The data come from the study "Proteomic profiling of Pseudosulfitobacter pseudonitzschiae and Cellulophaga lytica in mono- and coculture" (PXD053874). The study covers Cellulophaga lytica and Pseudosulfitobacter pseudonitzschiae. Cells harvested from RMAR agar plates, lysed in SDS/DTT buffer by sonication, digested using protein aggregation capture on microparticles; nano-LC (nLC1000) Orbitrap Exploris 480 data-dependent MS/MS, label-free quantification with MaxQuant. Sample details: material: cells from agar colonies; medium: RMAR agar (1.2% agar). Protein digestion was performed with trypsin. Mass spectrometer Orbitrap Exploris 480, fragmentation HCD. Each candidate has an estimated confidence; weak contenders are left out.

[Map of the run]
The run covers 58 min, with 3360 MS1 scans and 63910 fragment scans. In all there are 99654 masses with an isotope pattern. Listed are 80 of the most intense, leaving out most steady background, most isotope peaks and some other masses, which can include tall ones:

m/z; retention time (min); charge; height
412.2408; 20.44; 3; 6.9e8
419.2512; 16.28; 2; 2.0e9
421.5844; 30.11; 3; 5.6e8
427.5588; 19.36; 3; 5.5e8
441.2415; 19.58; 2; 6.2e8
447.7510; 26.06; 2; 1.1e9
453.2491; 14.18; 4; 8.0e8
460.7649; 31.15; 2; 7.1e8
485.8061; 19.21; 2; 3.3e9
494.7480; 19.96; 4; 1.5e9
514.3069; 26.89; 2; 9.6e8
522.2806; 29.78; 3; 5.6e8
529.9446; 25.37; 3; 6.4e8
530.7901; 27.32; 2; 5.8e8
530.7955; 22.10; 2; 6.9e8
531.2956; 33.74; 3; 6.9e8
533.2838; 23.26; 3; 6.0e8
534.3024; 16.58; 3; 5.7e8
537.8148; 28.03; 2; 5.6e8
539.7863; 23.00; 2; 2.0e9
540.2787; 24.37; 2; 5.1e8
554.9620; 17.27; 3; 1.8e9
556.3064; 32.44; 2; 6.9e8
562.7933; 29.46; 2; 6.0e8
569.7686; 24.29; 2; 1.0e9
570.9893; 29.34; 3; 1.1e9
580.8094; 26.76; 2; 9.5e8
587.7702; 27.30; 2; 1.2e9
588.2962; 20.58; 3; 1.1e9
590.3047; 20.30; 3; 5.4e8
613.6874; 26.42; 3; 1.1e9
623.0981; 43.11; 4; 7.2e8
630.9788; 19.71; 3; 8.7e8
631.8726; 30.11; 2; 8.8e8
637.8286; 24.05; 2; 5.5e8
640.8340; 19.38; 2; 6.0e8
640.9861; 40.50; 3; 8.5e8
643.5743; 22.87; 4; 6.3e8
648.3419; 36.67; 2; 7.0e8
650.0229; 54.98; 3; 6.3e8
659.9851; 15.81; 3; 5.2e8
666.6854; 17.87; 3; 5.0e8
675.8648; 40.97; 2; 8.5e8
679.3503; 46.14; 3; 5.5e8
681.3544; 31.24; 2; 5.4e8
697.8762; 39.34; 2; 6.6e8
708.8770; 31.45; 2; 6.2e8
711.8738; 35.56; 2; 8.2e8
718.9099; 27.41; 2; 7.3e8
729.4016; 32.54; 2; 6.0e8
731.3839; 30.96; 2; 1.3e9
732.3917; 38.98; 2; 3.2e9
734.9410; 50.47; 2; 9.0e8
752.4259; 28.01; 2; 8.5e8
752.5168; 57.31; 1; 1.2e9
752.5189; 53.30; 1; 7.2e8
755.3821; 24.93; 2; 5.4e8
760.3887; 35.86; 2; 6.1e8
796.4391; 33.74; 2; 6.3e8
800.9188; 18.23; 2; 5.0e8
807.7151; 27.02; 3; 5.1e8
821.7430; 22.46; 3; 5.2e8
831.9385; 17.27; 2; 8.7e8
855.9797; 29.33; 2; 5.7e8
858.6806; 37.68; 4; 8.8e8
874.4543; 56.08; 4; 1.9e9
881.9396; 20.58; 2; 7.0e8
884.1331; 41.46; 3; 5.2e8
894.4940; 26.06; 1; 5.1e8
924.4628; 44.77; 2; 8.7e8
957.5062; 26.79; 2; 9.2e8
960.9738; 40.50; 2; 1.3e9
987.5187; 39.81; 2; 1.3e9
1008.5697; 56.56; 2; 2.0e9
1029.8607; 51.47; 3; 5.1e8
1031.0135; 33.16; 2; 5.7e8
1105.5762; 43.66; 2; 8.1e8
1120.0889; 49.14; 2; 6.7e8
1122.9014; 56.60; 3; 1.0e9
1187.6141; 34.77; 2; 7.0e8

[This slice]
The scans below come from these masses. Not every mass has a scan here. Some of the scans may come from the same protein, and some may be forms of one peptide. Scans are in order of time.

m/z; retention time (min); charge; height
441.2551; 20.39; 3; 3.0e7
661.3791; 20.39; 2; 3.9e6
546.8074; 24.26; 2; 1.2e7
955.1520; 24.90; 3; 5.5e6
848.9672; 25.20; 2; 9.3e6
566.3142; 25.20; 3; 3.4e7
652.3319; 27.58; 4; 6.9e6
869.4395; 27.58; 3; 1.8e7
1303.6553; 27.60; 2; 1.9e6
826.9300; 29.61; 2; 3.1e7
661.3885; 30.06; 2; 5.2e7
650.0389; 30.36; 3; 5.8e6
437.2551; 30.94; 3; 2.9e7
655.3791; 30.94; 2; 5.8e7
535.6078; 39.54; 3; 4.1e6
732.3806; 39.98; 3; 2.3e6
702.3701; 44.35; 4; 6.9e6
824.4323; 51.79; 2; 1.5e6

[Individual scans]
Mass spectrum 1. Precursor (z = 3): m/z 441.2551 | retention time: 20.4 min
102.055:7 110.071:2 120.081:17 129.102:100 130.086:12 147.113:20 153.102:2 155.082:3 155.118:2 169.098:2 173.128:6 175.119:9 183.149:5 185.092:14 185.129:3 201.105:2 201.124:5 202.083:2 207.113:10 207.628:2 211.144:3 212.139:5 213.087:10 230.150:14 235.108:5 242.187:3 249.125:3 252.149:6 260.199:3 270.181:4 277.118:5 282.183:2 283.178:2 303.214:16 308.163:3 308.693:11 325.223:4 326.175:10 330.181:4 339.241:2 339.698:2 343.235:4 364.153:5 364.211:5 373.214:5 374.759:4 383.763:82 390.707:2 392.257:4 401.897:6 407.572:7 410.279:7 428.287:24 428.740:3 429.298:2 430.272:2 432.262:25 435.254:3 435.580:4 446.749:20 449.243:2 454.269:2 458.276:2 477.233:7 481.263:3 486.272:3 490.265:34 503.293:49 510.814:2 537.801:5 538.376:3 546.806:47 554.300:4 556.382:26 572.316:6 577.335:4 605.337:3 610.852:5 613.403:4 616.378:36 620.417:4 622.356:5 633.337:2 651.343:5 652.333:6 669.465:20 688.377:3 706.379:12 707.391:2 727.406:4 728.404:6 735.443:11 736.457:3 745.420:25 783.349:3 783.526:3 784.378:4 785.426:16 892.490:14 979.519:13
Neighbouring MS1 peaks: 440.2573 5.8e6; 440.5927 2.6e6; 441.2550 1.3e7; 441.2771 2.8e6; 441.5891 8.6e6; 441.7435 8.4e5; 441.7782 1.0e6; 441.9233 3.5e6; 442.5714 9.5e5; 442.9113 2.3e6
Peptide call: TKLSFELAEKR (prob. 99%)
Source protein: Aspartate carbamoyltransferase (pyrB, F0RGI6)
Fragment annotation:
- 175.119: y1
- 303.214: y2
- 503.293: y4
- 252.149: y4^2
- 616.378: y5
- 308.693: y5^2
- 745.420: y6
- 373.214: y6^2
- 892.490: y7
- 446.749: y7^2
- 979.519: y8
- 490.265: y8^2
- 546.806: y9^2
- 610.852: y10^2
- 407.572: y10^3
- 230.150: b2
- 343.235: b3
- 577.335: b5
- 706.379: b6
- 207.628: y3-H2O^2
- 486.272: y4-NH3
- 727.406: y6-H2O
- 364.211: y6-H2O^2
- 481.263: y8-H2O^2
- 537.801: y9-H2O^2
- 212.139: b2-H2O
- 325.223: b3-H2O
- 435.254: parent-H2O^3
- 435.580: parent-NH3^3
- 173.128: int LS-CO
- 185.129: int LA
- 201.124: int LS
- 207.113: int SF-CO
- 235.108: int SF
- 242.187: int KL
- 249.125: int FE-CO
- 277.118: int FE
- 364.153: int SFE
- 477.233: int LSFE
- 102.055: E immonium
- 120.081: F immonium

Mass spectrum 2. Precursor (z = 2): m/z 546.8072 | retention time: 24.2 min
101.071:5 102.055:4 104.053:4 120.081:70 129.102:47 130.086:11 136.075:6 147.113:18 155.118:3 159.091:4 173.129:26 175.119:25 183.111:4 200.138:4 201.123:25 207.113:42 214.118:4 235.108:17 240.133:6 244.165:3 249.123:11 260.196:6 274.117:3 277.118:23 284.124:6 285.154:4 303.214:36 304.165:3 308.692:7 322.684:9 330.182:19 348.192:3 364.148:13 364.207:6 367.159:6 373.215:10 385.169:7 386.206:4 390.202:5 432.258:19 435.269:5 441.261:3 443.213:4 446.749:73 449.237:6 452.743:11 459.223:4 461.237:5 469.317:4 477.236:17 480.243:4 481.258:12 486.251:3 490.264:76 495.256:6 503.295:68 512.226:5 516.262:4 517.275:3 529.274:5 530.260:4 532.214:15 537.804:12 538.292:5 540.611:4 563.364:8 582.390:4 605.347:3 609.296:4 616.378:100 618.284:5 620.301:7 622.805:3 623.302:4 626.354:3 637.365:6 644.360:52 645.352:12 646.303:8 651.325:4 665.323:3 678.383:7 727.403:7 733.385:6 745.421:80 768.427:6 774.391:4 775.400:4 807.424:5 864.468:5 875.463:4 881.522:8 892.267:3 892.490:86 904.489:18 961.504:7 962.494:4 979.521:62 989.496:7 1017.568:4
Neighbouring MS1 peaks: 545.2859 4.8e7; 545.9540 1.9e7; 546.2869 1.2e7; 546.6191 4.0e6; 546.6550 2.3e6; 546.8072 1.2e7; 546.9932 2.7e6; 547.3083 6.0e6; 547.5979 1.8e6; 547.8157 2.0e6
Against scan 1, the neutral mass is about 229.14 Da lighter. The peaks in common include scan 1's y5, y5^2, y6, y6^2, y7, y7^2, y8 and y8^2. Shifted by that mass: scan 1's b5 to 348.192 (b3 here), b6 to 477.236 (b4 here).
Peptide call: LSFELAEKR (prob. 99%)
Source protein: Aspartate carbamoyltransferase (pyrB, F0RGI6)
Fragment annotation:
- 175.119: y1
- 303.214: y2
- 432.258: y3
- 503.295: y4
- 616.378: y5
- 308.692: y5^2
- 745.421: y6
- 373.215: y6^2
- 892.490: y7
- 446.749: y7^2
- 979.521: y8
- 490.264: y8^2
- 201.123: b2
- 348.192: b3
- 477.236: b4
- 364.207: y6-H2O^2
- 875.463: y7-NH3
- 961.504: y8-H2O
- 962.494: y8-NH3
- 481.258: y8-H2O^2
- 183.111: b2-H2O
- 330.182: b3-H2O
- 459.223: b4-H2O
- 173.129: a2
- 449.237: a4
- 537.804: parent-H2O^2
- 538.292: parent-NH3^2
- 249.123: int FE-CO
- 277.118: int FE
- 390.202: int FEL
- 443.213: int ELAE
- 461.237: int FELA
- 102.055: E immonium
- 120.081: F immonium
Probably co-isolated: SFEKQLPEDKFLR, charge 3, m/z 546.29; its peaks: b2 235.108, b3 364.148, y3 435.269, y4 563.364, b5 620.301, b6 733.385, y7 904.489, y8 1017.568

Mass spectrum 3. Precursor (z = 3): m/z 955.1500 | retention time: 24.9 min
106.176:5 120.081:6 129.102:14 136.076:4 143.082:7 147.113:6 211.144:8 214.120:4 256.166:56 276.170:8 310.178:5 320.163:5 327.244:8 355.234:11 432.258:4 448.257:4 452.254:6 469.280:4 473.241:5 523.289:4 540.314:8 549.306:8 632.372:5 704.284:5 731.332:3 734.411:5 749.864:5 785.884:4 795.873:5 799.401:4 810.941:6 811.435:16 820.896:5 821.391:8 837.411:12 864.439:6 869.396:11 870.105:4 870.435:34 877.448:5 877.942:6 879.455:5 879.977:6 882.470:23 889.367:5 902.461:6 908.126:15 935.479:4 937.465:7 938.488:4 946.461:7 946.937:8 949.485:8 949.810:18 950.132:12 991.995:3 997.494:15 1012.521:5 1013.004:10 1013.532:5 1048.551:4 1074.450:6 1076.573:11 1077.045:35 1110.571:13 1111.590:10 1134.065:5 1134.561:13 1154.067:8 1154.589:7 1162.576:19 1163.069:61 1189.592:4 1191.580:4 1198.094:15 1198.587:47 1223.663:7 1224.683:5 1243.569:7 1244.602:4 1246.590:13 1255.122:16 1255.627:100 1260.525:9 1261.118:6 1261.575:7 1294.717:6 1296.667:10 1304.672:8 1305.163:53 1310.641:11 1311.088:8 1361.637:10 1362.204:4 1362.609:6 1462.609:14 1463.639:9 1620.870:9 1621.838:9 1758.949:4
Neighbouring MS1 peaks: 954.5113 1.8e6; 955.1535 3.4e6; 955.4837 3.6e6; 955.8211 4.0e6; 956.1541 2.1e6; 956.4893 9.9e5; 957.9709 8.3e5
Peptide call: AAIVNAGDGAHEHPTQALLDSYSIREK (prob. 99%)
Source protein: Aspartate carbamoyltransferase (pyrB, F0RGI6)
Fragment annotation:
- 147.113: y1
- 432.258: y3
- 632.372: y5
- 882.470: y7
- 997.494: y8
- 1110.571: y9
- 1223.663: y10
- 1294.717: y11
- 1620.870: y14
- 810.941: y14^2
- 879.455: y15^2
- 1012.521: y17^2
- 1134.065: y20^2
- 1162.576: y21^2
- 1198.094: y22^2
- 1255.122: y23^2
- 870.105: y24^3
- 143.082: b2
- 256.166: b3
- 355.234: b4
- 469.280: b5
- 540.314: b6
- 1243.569: b13
- 820.896: b17^2
- 877.448: b18^2
- 129.102: y1-H2O
- 935.479: y16-NH3^2
- 1154.067: y21-NH3^2
- 1189.592: y22-NH3^2
- 1246.590: y23-NH3^2
- 452.254: b5-NH3
- 523.289: b6-NH3
- 949.485: parent-NH3^3
- 136.076: Y immonium
- 821.391: b17^2+i
- 1134.561: y20^2+i

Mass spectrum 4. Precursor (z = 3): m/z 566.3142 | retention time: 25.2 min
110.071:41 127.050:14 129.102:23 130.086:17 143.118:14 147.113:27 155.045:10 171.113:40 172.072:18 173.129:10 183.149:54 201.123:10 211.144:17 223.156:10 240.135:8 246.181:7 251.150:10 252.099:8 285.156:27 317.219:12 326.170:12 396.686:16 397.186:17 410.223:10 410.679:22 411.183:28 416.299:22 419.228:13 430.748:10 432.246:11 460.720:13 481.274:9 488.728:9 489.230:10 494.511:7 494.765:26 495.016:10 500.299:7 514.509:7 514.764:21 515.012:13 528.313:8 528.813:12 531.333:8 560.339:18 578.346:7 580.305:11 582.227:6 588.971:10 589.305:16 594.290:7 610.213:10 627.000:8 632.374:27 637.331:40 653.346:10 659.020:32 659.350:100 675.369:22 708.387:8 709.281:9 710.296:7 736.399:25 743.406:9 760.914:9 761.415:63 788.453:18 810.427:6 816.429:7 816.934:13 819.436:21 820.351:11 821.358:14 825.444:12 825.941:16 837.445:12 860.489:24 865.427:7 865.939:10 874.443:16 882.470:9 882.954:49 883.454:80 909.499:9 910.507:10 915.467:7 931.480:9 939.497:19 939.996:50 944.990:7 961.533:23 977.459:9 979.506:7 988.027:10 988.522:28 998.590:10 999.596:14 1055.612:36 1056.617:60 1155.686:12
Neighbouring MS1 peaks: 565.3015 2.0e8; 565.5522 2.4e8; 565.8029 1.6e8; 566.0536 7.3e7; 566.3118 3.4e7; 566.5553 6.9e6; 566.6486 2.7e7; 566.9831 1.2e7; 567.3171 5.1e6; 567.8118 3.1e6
Peptide call: HIESLGVTVETDLRK (prob. 99%)
Source protein: Aspartate carbamoyltransferase (pyrB, F0RGI6)
Fragment annotation:
- 147.113: y1
- 416.299: y3
- 531.333: y4
- 632.374: y5
- 761.415: y6
- 860.489: y7
- 430.748: y7^2
- 961.533: y8
- 481.274: y8^2
- 251.150: b2
- 580.305: b5
- 637.331: b6
- 736.399: b7
- 837.445: b8
- 419.228: b8^2
- 129.102: y1-H2O
- 130.086: y1-NH3
- 743.406: y6-H2O
- 819.436: b8-H2O
- 410.223: b8-H2O^2
- 223.156: a2
- 110.071: H immonium
Probably co-isolated: IGNPLDENNHVGPIIDKDAVK, charge 4, m/z 565.30; its peaks: b2 171.113, y2 246.181, b3 285.156, y3 317.219, y4 432.246, y5 560.339, y6 675.369, y7 788.453, y9 998.590, y10 1055.612

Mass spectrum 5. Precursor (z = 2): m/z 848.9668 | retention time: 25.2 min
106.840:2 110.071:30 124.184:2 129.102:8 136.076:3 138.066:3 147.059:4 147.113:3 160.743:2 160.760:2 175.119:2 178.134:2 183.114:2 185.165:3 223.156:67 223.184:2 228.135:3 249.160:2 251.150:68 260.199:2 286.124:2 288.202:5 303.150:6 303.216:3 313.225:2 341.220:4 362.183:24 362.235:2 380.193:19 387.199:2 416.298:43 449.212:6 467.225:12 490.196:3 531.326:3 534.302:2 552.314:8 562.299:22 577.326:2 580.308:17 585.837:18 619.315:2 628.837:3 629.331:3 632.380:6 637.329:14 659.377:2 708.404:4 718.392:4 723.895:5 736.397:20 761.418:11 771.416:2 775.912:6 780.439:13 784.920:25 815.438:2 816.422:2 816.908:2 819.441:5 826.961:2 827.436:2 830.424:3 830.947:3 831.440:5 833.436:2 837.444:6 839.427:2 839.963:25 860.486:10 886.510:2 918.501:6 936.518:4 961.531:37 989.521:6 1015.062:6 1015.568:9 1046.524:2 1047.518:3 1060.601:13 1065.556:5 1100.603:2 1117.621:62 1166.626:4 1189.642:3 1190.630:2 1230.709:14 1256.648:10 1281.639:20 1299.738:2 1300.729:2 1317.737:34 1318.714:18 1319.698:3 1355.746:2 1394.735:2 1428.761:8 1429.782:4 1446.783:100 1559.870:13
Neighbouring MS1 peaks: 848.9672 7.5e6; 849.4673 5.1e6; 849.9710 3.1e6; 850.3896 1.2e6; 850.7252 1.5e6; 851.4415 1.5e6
The same neutral mass as scan 4, at another charge and at about the same time. The peaks in common include scan 4's b8, y1, y3, y4, y5, y6, y7 and y8.
Peptide call: HIESLGVTVETDLRK (prob. 99%)
Source protein: Aspartate carbamoyltransferase (pyrB, F0RGI6)
Fragment annotation:
- 147.113: y1
- 303.216: y2
- 416.298: y3
- 531.326: y4
- 632.380: y5
- 761.418: y6
- 860.486: y7
- 961.531: y8
- 1060.601: y9
- 1117.621: y10
- 1230.709: y11
- 1317.737: y12
- 659.377: y12^2
- 1446.783: y13
- 723.895: y13^2
- 1559.870: y14
- 780.439: y14^2
- 251.150: b2
- 380.193: b3
- 467.225: b4
- 580.308: b5
- 637.329: b6
- 736.397: b7
- 837.444: b8
- 936.518: b9
- 1065.556: b10
- 1166.626: b11
- 1281.639: b12
- 1394.735: b13
- 775.912: b14^2
- 129.102: y1-H2O
- 1100.603: y10-NH3
- 1299.738: y12-H2O
- 1300.729: y12-NH3
- 1428.761: y13-H2O
- 362.183: b3-H2O
- 449.212: b4-H2O
- 562.299: b5-H2O
- 619.315: b6-H2O
- 718.392: b7-H2O
- 819.441: b8-H2O
- 918.501: b9-H2O
- 223.156: a2
- 552.314: a5
- 708.404: a7
- 839.963: parent-H2O^2
- 110.071: H immonium

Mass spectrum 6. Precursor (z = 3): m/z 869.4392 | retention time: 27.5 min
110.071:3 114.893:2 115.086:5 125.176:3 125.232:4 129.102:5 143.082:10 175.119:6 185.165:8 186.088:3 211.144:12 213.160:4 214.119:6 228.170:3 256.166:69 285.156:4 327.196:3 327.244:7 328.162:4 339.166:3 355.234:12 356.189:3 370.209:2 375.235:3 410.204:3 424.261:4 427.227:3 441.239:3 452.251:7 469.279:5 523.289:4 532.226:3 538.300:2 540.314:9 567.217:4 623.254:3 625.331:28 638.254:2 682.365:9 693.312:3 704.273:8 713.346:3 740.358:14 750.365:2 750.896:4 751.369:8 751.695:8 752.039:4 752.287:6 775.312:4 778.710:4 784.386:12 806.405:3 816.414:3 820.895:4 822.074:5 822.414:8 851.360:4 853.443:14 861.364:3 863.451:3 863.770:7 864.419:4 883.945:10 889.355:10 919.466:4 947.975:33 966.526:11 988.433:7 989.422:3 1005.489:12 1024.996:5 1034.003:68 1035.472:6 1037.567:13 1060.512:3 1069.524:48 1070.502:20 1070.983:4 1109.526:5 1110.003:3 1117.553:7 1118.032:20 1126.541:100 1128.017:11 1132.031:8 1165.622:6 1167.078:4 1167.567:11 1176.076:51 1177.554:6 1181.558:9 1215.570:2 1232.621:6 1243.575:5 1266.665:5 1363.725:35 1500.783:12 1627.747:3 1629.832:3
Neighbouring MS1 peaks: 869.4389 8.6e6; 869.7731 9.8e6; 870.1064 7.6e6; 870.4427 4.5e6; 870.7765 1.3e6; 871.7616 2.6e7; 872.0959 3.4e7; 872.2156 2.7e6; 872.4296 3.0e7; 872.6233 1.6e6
Relative to scan 3, the neutral mass is about 257.13 Da lighter. The peaks in common include scan 3's b2, b3, b4, b5, b6, b13 and b17^2. Shifted by that mass: scan 3's y3 to 175.119 (y1 here), y5 to 375.235 (y3 here), y7 to 625.331 (y5 here), y8 to 740.358 (y6 here), y9 to 853.443 (y7 here).
Peptide call: AAIVNAGDGAHEHPTQALLDSYSIR (prob. 99%)
Source protein: Aspartate carbamoyltransferase (pyrB, F0RGI6)
Fragment annotation:
- 175.119: y1
- 375.235: y3
- 538.300: y4
- 625.331: y5
- 740.358: y6
- 853.443: y7
- 427.227: y7^2
- 966.526: y8
- 1037.567: y9
- 1165.622: y10
- 1266.665: y11
- 1363.725: y12
- 682.365: y12^2
- 1500.783: y13
- 750.896: y13^2
- 1629.832: y14
- 883.945: y15^2
- 919.466: y16^2
- 947.975: y17^2
- 1005.489: y18^2
- 1034.003: y19^2
- 1069.524: y20^2
- 1126.541: y21^2
- 1176.076: y22^2
- 784.386: y22^3
- 1232.621: y23^2
- 822.074: y23^3
- 143.082: b2
- 256.166: b3
- 355.234: b4
- 469.279: b5
- 540.314: b6
- 1243.575: b13
- 820.895: b17^2
- 806.405: y14-H2O^2
- 1024.996: y19-H2O^2
- 1060.512: y20-H2O^2
- 1118.032: y21-NH3^2
- 1167.078: y22-H2O^2
- 1167.567: y22-NH3^2
- 452.251: b5-NH3
- 523.289: b6-NH3
- 751.369: b9-H2O
- 822.414: b10-H2O
- 115.086: a2
- 228.170: a3
- 863.770: parent-NH3^3
- 185.165: int IV-CO
- 186.088: int NA
- 213.160: int IV
- 214.119: int VN
- 285.156: int VNA
- 110.071: H immonium

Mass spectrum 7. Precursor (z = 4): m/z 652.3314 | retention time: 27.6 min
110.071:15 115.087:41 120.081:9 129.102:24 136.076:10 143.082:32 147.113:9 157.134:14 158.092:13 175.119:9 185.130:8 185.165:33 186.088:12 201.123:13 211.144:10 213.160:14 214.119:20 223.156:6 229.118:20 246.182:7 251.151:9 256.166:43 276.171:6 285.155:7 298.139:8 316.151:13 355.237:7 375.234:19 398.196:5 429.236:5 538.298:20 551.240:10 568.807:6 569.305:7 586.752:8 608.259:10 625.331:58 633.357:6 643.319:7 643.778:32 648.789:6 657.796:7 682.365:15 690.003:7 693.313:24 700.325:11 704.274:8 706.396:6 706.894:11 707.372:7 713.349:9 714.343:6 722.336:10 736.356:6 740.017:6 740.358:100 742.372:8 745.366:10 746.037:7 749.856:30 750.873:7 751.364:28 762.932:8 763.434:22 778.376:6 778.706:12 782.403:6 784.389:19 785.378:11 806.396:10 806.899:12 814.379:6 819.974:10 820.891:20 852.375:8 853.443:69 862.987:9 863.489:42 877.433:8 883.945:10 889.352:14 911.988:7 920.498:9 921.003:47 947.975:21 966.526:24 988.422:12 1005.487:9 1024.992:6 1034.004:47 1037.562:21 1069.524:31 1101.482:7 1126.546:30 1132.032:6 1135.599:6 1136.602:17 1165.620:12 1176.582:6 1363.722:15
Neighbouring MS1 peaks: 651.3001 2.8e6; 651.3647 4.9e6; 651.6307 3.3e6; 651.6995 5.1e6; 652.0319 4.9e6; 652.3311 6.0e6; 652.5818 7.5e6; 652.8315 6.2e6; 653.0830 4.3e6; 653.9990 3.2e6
Same neutral mass as scan 6, at another charge and at about the same time. Recurring here: that scan's y12^2, y15^2, y17^2, y18^2, y19^2, y20^2, y21^2 and y22^3.
Peptide call: AAIVNAGDGAHEHPTQALLDSYSIR (prob. 99%)
Source protein: Aspartate carbamoyltransferase (pyrB, F0RGI6)
Fragment annotation:
- 175.119: y1
- 375.234: y3
- 538.298: y4
- 625.331: y5
- 740.358: y6
- 853.443: y7
- 966.526: y8
- 1037.562: y9
- 1165.620: y10
- 1363.722: y12
- 682.365: y12^2
- 883.945: y15^2
- 947.975: y17^2
- 1005.487: y18^2
- 1034.004: y19^2
- 1069.524: y20^2
- 713.349: y20^3
- 1126.546: y21^2
- 751.364: y21^3
- 784.389: y22^3
- 143.082: b2
- 256.166: b3
- 355.237: b4
- 785.378: b16^2
- 820.891: b17^2
- 877.433: b18^2
- 158.092: y1-NH3
- 806.899: y14-NH3^2
- 1024.992: y19-H2O^2
- 115.087: a2
- 157.134: int AI-CO
- 185.130: int AI
- 185.165: int IV-CO
- 186.088: int NA
- 201.123: int SI
- 213.160: int IV
- 214.119: int VN
- 229.118: int LD
- 285.155: int VNA
- 298.139: int LDS-H2O
- 316.151: int LDS
- 429.236: int LLDS
- 110.071: H immonium
- 136.076: Y immonium

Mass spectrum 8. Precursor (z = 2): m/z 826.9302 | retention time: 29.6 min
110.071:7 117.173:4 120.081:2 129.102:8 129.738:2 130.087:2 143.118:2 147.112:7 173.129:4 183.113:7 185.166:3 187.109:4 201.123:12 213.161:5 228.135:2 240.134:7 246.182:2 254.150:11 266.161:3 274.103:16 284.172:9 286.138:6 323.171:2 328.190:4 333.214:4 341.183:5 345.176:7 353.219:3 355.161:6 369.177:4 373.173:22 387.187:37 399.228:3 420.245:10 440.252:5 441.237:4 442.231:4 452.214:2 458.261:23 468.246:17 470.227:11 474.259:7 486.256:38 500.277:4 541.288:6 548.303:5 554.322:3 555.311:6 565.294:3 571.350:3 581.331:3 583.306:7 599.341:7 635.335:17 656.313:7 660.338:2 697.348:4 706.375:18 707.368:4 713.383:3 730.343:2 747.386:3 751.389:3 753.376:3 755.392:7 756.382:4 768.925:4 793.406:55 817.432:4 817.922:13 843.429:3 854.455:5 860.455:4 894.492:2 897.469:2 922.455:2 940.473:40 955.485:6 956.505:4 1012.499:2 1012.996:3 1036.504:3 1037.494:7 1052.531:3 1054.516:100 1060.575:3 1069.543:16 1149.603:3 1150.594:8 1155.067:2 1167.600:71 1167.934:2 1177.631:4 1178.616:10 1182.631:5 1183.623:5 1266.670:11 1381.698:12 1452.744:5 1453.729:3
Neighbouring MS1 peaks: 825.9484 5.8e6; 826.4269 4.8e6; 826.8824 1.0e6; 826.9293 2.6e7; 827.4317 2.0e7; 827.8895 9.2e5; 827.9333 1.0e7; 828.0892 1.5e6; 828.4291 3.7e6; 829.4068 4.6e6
Peptide call: LSADVINFSASQSSVK (prob. 99%)
Source protein: Aspartate carbamoyltransferase (pyrB, F0RGI6)
Fragment annotation:
- 147.112: y1
- 246.182: y2
- 333.214: y3
- 420.245: y4
- 548.303: y5
- 635.335: y6
- 706.375: y7
- 793.406: y8
- 940.473: y9
- 1054.516: y10
- 1167.600: y11
- 1266.670: y12
- 1381.698: y13
- 1452.744: y14
- 201.123: b2
- 387.187: b4
- 486.256: b5
- 599.341: b6
- 713.383: b7
- 860.455: b8
- 129.102: y1-H2O
- 130.087: y1-NH3
- 922.455: y9-H2O
- 1036.504: y10-H2O
- 1037.494: y10-NH3
- 183.113: b2-H2O
- 254.150: b3-H2O
- 369.177: b4-H2O
- 468.246: b5-H2O
- 581.331: b6-H2O
- 843.429: b8-NH3
- 173.129: a2
- 458.261: a5
- 817.922: parent-H2O^2
- 185.166: int VI-CO
- 187.109: int SV
- 213.161: int VI
- 228.135: int IN
- 274.103: int SAD
- 286.138: int ADV
- 328.190: int DVI
- 373.173: int SADV
- 442.231: int DVIN
- 120.081: F immonium

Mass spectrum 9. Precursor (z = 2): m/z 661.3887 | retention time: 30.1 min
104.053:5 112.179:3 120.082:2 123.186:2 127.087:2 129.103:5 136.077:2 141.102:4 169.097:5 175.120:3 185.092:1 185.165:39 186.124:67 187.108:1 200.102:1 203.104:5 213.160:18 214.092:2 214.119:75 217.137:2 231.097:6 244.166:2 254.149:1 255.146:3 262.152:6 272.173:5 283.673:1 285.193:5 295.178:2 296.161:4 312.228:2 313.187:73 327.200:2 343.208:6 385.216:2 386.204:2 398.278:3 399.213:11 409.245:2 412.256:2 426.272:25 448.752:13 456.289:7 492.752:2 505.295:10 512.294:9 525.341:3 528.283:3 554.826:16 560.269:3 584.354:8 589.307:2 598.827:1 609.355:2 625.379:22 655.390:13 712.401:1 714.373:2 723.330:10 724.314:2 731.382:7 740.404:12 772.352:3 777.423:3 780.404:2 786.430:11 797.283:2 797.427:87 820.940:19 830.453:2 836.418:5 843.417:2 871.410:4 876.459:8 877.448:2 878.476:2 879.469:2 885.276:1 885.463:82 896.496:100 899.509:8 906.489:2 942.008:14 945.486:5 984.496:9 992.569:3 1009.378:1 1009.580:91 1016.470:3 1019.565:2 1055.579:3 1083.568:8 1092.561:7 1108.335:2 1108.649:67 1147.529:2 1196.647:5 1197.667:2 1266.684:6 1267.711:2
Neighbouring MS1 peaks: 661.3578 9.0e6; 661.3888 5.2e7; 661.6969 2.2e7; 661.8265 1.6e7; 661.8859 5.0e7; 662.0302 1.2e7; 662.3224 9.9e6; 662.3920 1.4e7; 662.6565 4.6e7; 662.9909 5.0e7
Peptide call: NVVIVGDILHSR (prob. 90%)
Source protein: Aspartate carbamoyltransferase (pyrB, F0RGI6)
Fragment annotation:
- 175.120: y1
- 262.152: y2
- 399.213: y3
- 512.294: y4
- 625.379: y5
- 740.404: y6
- 797.427: y7
- 896.496: y8
- 448.752: y8^2
- 1009.580: y9
- 505.295: y9^2
- 1108.649: y10
- 554.826: y10^2
- 214.119: b2
- 313.187: b3
- 426.272: b4
- 525.341: b5
- 780.404: y7-NH3
- 879.469: y8-NH3
- 295.178: b3-H2O
- 296.161: b3-NH3
- 409.245: b4-NH3
- 186.124: a2
- 285.193: a3
- 398.278: a4
- 312.228: int VVI
Probably co-isolated: VIESMRPNGVLMAQIAPR, charge 3, m/z 661.36; its peaks: b2 213.160, y2 272.173, y3 343.208, y5 584.354, y6 655.390, y7 786.430, y8 899.509, b9 984.496, b10 1083.568, b11 1196.647

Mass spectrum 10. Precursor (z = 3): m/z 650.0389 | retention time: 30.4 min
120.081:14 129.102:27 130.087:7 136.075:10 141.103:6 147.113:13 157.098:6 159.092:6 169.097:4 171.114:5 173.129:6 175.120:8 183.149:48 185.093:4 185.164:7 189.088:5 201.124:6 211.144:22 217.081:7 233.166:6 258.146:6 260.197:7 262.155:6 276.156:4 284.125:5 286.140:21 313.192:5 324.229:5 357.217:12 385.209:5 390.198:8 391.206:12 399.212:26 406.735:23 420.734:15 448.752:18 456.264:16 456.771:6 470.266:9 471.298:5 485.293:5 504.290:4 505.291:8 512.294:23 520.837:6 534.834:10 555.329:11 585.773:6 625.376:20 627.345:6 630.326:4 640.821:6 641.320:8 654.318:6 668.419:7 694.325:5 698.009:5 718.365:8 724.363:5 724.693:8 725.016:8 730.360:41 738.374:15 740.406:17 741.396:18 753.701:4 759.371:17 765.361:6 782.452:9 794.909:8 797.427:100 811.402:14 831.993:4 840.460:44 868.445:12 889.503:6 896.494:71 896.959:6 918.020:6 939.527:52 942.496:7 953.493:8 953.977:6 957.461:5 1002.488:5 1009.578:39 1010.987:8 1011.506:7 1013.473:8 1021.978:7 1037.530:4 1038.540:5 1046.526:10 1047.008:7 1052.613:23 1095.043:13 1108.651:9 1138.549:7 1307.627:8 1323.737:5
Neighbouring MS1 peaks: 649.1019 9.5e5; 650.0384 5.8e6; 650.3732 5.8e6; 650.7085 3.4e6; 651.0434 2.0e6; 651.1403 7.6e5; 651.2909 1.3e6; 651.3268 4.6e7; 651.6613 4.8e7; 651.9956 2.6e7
Relative to scan 9, the neutral mass is about 626.33 Da heavier. Shared peaks include that scan's y5, y6, y7, y8, y8^2, y9, y9^2 and y10. Moved by the same mass: scan 9's b2 to 840.460 (b9 here), b3 to 939.527 (b10 here), b4 to 1052.613 (b11 here).
Peptide call: LGDVGGKNVVIVGDILHSR (prob. 99%)
Source protein: Aspartate carbamoyltransferase (pyrB, F0RGI6)
Fragment annotation:
- 175.120: y1
- 262.155: y2
- 399.212: y3
- 512.294: y4
- 625.376: y5
- 313.192: y5^2
- 740.406: y6
- 797.427: y7
- 896.494: y8
- 448.752: y8^2
- 1009.578: y9
- 505.291: y9^2
- 1108.651: y10
- 782.452: y15^2
- 831.993: y16^2
- 889.503: y17^2
- 918.020: y18^2
- 171.114: b2
- 286.140: b3
- 385.209: b4
- 627.345: b7
- 741.396: b8
- 840.460: b9
- 420.734: b9^2
- 939.527: b10
- 470.266: b10^2
- 1052.613: b11
- 1323.737: b14
- 724.363: b8-NH3
- 258.146: a3
- 357.217: a4
- 129.102: int VG-CO
- 157.098: int VG

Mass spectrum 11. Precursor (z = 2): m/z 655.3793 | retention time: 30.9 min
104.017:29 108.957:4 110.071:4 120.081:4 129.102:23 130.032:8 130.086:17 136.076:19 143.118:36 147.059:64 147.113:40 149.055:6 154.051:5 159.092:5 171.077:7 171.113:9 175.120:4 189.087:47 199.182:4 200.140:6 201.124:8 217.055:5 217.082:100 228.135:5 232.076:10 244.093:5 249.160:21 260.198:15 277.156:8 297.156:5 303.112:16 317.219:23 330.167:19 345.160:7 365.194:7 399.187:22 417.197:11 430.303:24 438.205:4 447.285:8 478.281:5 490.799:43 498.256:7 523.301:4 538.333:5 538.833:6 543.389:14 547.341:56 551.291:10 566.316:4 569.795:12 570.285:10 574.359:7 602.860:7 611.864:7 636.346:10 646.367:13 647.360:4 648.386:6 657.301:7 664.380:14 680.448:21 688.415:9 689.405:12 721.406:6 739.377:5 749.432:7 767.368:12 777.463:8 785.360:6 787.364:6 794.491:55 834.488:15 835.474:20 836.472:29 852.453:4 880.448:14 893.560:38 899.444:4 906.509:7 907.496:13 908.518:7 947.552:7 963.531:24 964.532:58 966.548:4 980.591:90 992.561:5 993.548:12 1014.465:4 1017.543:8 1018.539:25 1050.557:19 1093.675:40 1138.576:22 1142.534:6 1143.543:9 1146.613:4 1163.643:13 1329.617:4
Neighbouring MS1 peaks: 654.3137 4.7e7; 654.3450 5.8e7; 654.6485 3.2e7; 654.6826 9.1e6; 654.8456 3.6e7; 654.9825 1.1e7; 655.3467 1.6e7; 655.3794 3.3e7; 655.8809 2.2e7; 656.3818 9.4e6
Peptide call: SELSVNHLLGIK (prob. 99%)
Source protein: Aspartate carbamoyltransferase (pyrB, F0RGI6)
Fragment annotation:
- 147.113: y1
- 260.198: y2
- 317.219: y3
- 430.303: y4
- 543.389: y5
- 680.448: y6
- 794.491: y7
- 893.560: y8
- 447.285: y8^2
- 980.591: y9
- 490.799: y9^2
- 1093.675: y10
- 547.341: y10^2
- 611.864: y11^2
- 217.082: b2
- 330.167: b3
- 417.197: b4
- 767.368: b7
- 880.448: b8
- 993.548: b9
- 1050.557: b10
- 1163.643: b11
- 129.102: y1-H2O
- 130.086: y1-NH3
- 777.463: y7-NH3
- 538.333: y10-H2O^2
- 538.833: y10-NH3^2
- 602.860: y11-H2O^2
- 399.187: b4-H2O
- 498.256: b5-H2O
- 1146.613: b11-NH3
- 189.087: a2
- 739.377: a7
- 852.453: a8
- 646.367: parent-H2O^2
- 143.118: int LG-CO
- 171.113: int LG
- 201.124: int LS
- 110.071: H immonium
Probably co-isolated: NLHEYQGKEILASFGVR, charge 3, m/z 654.35; its peaks: y1 175.120, b2 228.135, b3 365.194, y4 478.281, y6 636.346, b5 657.301, y7 749.432, b6 785.360

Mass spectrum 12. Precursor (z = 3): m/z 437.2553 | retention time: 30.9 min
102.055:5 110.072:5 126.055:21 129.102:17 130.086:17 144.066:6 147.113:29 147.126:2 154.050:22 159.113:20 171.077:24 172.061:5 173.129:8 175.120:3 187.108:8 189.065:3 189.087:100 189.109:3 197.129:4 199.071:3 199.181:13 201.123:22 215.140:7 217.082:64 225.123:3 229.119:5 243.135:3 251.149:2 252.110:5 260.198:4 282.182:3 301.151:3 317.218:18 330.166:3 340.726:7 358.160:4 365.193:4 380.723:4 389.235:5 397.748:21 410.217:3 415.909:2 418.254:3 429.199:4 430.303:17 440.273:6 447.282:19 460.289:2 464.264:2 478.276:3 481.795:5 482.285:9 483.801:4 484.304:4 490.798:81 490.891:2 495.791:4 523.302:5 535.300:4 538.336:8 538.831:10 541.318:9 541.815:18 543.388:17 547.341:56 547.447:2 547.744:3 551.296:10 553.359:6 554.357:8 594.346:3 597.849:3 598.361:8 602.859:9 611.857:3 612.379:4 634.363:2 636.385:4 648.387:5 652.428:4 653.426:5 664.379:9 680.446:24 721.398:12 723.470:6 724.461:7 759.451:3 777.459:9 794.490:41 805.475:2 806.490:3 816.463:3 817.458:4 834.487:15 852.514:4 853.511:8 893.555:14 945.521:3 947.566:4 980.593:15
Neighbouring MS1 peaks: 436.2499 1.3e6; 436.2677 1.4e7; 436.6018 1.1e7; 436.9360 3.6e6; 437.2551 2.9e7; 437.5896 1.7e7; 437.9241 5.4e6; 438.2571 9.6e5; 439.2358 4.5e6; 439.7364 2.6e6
The same neutral mass as scan 11, in a different charge state and at about the same time. Recurring here: scan 11's y6, y7, y8, y8^2, y9, y9^2, y10^2 and y11^2.
Peptide call: SELSVNHLLGIK (prob. 99%)
Source protein: Aspartate carbamoyltransferase (pyrB, F0RGI6)
Fragment annotation:
- 147.113: y1
- 260.198: y2
- 317.218: y3
- 159.113: y3^2
- 430.303: y4
- 543.388: y5
- 680.446: y6
- 340.726: y6^2
- 794.490: y7
- 397.748: y7^2
- 893.555: y8
- 447.282: y8^2
- 980.593: y9
- 490.798: y9^2
- 547.341: y10^2
- 611.857: y11^2
- 217.082: b2
- 330.166: b3
- 129.102: y1-H2O
- 130.086: y1-NH3
- 777.459: y7-NH3
- 389.235: y7-NH3^2
- 481.795: y9-H2O^2
- 482.285: y9-NH3^2
- 538.336: y10-H2O^2
- 538.831: y10-NH3^2
- 602.859: y11-H2O^2
- 199.071: b2-H2O
- 189.087: a2
- 173.129: int LS-CO
- 187.108: int SV
- 201.123: int LS
- 215.140: int EL-CO
- 225.123: int EL-H2O
- 243.135: int EL
- 251.149: int HL
- 252.110: int NH
- 301.151: int SVN
- 365.193: int NHL
- 464.264: int VNHL
- 478.276: int NHLL
- 102.055: E immonium
- 110.072: H immonium

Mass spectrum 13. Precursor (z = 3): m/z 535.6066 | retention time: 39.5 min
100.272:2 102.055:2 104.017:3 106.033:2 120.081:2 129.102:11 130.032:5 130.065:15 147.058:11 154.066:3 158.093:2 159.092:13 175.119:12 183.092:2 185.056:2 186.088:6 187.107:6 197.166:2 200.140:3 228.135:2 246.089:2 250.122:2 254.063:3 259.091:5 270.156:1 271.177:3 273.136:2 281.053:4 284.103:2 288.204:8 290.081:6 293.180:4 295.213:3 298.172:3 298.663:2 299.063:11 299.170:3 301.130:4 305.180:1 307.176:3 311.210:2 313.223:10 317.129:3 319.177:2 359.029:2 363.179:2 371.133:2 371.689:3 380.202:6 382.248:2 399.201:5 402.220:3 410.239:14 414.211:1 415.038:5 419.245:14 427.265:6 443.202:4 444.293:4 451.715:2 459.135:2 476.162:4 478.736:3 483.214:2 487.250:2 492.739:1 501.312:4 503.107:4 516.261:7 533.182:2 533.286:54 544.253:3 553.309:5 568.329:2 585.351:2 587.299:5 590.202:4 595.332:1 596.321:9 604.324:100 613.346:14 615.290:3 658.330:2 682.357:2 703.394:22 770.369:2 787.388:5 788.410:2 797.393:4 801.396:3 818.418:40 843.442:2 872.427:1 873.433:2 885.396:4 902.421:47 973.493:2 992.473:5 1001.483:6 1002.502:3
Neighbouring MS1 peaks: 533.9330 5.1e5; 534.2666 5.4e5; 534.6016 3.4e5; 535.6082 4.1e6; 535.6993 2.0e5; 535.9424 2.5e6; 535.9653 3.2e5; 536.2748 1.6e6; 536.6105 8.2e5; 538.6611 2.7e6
Peptide call: KALNWC[+71.0371]DVANMLR (prob. 90%)
Source protein: Aspartate carbamoyltransferase (pyrB, F0RGI6)
Fragment annotation:
- 175.119: y1
- 288.204: y2
- 419.245: y3
- 533.286: y4
- 604.324: y5
- 703.394: y6
- 818.418: y7
- 992.473: y8
- 200.140: b2
- 313.223: b3
- 427.265: b4
- 613.346: b5
- 307.176: b5^2
- 787.388: b6
- 902.421: b7
- 451.715: b7^2
- 1001.483: b8
- 158.093: y1-NH3
- 271.177: y2-NH3
- 402.220: y3-NH3
- 516.261: y4-NH3
- 587.299: y5-NH3
- 801.396: y7-NH3
- 295.213: b3-H2O
- 410.239: b4-NH3
- 595.332: b5-H2O
- 596.321: b5-NH3
- 298.172: b5-H2O^2
- 298.663: b5-NH3^2
- 770.369: b6-NH3
- 885.396: b7-NH3
- 443.202: b7-NH3^2
- 492.739: b8-NH3^2
- 585.351: a5
- 973.493: a8
- 186.088: int AN
- 228.135: int LN
- 246.089: int NM
- 273.136: int NW-CO
- 290.081: int C[+71.0371]D
- 299.170: int ALN
- 301.130: int NW
- 317.129: int ANM
- 414.211: int LNW
- 476.162: int WC[+71.0371]D
- 590.202: int NWC[+71.0371]D
- 159.092: W immonium

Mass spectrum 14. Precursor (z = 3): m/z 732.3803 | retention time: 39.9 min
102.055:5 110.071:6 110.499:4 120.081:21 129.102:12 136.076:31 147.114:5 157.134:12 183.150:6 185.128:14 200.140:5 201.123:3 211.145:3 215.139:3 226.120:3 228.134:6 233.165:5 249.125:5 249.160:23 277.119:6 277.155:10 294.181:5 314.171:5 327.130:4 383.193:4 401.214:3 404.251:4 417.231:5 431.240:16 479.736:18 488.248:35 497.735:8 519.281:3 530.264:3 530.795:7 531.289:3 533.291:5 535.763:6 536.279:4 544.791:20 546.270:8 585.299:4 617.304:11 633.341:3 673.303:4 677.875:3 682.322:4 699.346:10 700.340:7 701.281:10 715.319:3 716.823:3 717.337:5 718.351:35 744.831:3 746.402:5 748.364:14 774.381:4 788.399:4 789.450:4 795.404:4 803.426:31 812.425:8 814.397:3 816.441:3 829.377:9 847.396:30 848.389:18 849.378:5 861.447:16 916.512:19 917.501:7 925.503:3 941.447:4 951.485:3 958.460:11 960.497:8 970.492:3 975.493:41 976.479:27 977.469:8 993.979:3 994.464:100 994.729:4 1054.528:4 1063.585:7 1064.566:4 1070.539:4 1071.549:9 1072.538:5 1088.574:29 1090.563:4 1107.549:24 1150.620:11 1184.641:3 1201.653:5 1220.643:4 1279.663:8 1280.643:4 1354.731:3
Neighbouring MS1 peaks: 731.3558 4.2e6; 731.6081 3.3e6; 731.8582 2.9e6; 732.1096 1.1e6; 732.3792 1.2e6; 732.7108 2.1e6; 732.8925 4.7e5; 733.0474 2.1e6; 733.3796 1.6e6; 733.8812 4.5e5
Peptide call: YLNKNDINLIFETADHFK (prob. 99%)
Source protein: Aspartate carbamoyltransferase (pyrB, F0RGI6)
Fragment annotation:
- 147.114: y1
- 294.181: y2
- 431.240: y3
- 546.270: y4
- 617.304: y5
- 718.351: y6
- 847.396: y7
- 994.464: y8
- 497.735: y8^2
- 1107.549: y9
- 1220.643: y10
- 277.155: b2
- 633.341: b5
- 748.364: b6
- 861.447: b7
- 975.493: b8
- 488.248: b8^2
- 1088.574: b9
- 544.791: b9^2
- 1201.653: b10
- 129.102: y1-H2O
- 700.340: y6-H2O
- 829.377: y7-H2O
- 958.460: b8-NH3
- 479.736: b8-NH3^2
- 1071.549: b9-NH3
- 536.279: b9-NH3^2
- 1184.641: b10-NH3
- 249.160: a2
- 200.140: int LN-CO
- 228.134: int LN
- 249.125: int FE-CO
- 277.119: int FE
- 102.055: E immonium
- 110.071: H immonium
- 120.081: F immonium
- 136.076: Y immonium
Probably co-isolated: ALESFLGNVEGSLK, charge 2, m/z 732.39; its peaks: b2 185.128, b3 314.171, y4 404.251, y5 533.291, y7 746.402, y8 803.426, y9 916.512, y10 1063.585

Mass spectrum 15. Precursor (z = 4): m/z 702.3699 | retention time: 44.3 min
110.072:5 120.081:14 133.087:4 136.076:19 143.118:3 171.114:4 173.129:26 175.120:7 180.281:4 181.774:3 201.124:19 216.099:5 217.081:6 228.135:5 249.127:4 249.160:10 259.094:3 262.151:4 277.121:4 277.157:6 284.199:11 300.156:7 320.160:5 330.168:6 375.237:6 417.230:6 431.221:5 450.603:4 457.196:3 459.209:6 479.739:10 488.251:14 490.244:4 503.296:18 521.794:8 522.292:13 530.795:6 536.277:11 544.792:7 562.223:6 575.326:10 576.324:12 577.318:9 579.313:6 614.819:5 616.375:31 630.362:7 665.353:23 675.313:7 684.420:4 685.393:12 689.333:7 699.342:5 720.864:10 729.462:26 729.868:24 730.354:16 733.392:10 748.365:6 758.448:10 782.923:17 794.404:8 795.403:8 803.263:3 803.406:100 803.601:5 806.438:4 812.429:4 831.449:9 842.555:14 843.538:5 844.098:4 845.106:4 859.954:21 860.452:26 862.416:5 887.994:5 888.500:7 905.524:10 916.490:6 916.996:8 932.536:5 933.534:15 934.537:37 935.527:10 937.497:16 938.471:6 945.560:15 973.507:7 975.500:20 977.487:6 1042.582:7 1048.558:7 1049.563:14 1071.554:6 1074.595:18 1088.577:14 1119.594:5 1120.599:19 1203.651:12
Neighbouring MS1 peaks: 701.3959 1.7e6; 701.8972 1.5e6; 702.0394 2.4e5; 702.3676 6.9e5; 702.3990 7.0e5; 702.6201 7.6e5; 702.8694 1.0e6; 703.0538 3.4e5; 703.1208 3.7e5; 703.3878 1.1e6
Against scan 14, the neutral mass is about 611.33 Da heavier. Shared peaks include that scan's b2, b6, b8, b8^2, b9 and b9^2. Moved by the same mass, divided by the ion's charge: that scan's y1 to 758.448 (y6 here), y2 to 905.524 (y7 here), y3 to 1042.582 (y8 here), y8^2 to 803.406 (y13^2 here).
Peptide call: YLNKNDINLIFETADHFKEVINR (prob. 99%)
Source protein: Aspartate carbamoyltransferase (pyrB, F0RGI6)
Fragment annotation:
- 175.120: y1
- 630.362: y5
- 758.448: y6
- 905.524: y7
- 1042.582: y8
- 521.794: y8^2
- 579.313: y9^2
- 614.819: y10^2
- 665.353: y11^2
- 729.868: y12^2
- 803.406: y13^2
- 859.954: y14^2
- 916.490: y15^2
- 973.507: y16^2
- 844.098: y21^3
- 277.157: b2
- 748.365: b6
- 431.221: b7^2
- 975.500: b8
- 488.251: b8^2
- 1088.577: b9
- 544.792: b9^2
- 888.500: y7-NH3
- 720.864: y12-H2O^2
- 794.404: y13-H2O^2
- 730.354: b6-H2O
- 479.739: b8-NH3^2
- 1071.554: b9-NH3
- 536.277: b9-NH3^2
- 249.160: a2
- 228.135: int LN
- 277.121: int FE
- 110.072: H immonium
- 120.081: F immonium
- 136.076: Y immonium
- 860.452: y14^2+i
- 916.996: y15^2+i

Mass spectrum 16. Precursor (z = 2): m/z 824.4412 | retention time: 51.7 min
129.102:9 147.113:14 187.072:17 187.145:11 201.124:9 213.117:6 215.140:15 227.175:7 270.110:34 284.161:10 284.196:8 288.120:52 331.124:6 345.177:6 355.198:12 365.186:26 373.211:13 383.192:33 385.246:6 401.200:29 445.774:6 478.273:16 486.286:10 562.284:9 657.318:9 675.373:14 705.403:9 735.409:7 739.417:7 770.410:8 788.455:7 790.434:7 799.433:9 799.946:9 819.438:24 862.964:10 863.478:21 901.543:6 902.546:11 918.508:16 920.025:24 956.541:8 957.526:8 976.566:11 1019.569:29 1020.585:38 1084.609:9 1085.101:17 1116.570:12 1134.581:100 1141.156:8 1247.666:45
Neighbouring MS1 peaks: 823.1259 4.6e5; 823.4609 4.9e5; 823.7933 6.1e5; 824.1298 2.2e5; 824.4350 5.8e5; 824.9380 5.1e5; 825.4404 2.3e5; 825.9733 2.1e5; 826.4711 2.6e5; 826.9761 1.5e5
Peptide call: GETLIDTVNNILSMK (prob. 90%)
Source protein: Aspartate carbamoyltransferase (pyrB, F0RGI6)
Fragment annotation:
- 147.113: y1
- 365.186: y3
- 478.273: y4
- 705.403: y6
- 819.438: y7
- 918.508: y8
- 1019.569: y9
- 1134.581: y10
- 1247.666: y11
- 187.072: b2
- 288.120: b3
- 401.200: b4
- 129.102: y1-H2O
- 1116.570: y10-H2O
- 270.110: b3-H2O
- 383.192: b4-H2O
- 373.211: a4
- 187.145: int TL-CO
- 201.124: int TV
- 215.140: int TL
- 227.175: int LI

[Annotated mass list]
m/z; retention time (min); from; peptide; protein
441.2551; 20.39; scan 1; TKLSFELAEKR; pyrB
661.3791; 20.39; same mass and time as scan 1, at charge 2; TKLSFELAEKR; pyrB
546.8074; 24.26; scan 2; LSFELAEKR; pyrB
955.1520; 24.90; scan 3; AAIVNAGDGAHEHPTQALLDSYSIREK; pyrB
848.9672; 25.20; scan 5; HIESLGVTVETDLRK; pyrB
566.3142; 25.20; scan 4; HIESLGVTVETDLRK; pyrB
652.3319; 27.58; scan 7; AAIVNAGDGAHEHPTQALLDSYSIR; pyrB
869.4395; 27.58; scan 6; AAIVNAGDGAHEHPTQALLDSYSIR; pyrB
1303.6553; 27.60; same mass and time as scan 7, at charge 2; AAIVNAGDGAHEHPTQALLDSYSIR; pyrB
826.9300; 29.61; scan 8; LSADVINFSASQSSVK; pyrB
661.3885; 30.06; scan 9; NVVIVGDILHSR; pyrB
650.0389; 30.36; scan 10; LGDVGGKNVVIVGDILHSR; pyrB
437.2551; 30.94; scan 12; SELSVNHLLGIK; pyrB
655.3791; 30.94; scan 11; SELSVNHLLGIK; pyrB
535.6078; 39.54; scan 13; KALNWC[+71.0371]DVANMLR; pyrB
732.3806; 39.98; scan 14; YLNKNDINLIFETADHFK; pyrB
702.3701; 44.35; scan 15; YLNKNDINLIFETADHFKEVINR; pyrB
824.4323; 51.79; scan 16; GETLIDTVNNILSMK; pyrB

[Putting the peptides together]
- Scans 1, 2, 3, 4, 5, 6, 7, 8, 9, 10, 11, 12, 13, 14, 15 and 16: 13 peptides of Aspartate carbamoyltransferase (pyrB, F0RGI6). These scans cover residues 2-36, 60-86, 88-102, 125-170 and 198-224 of its 308 residues.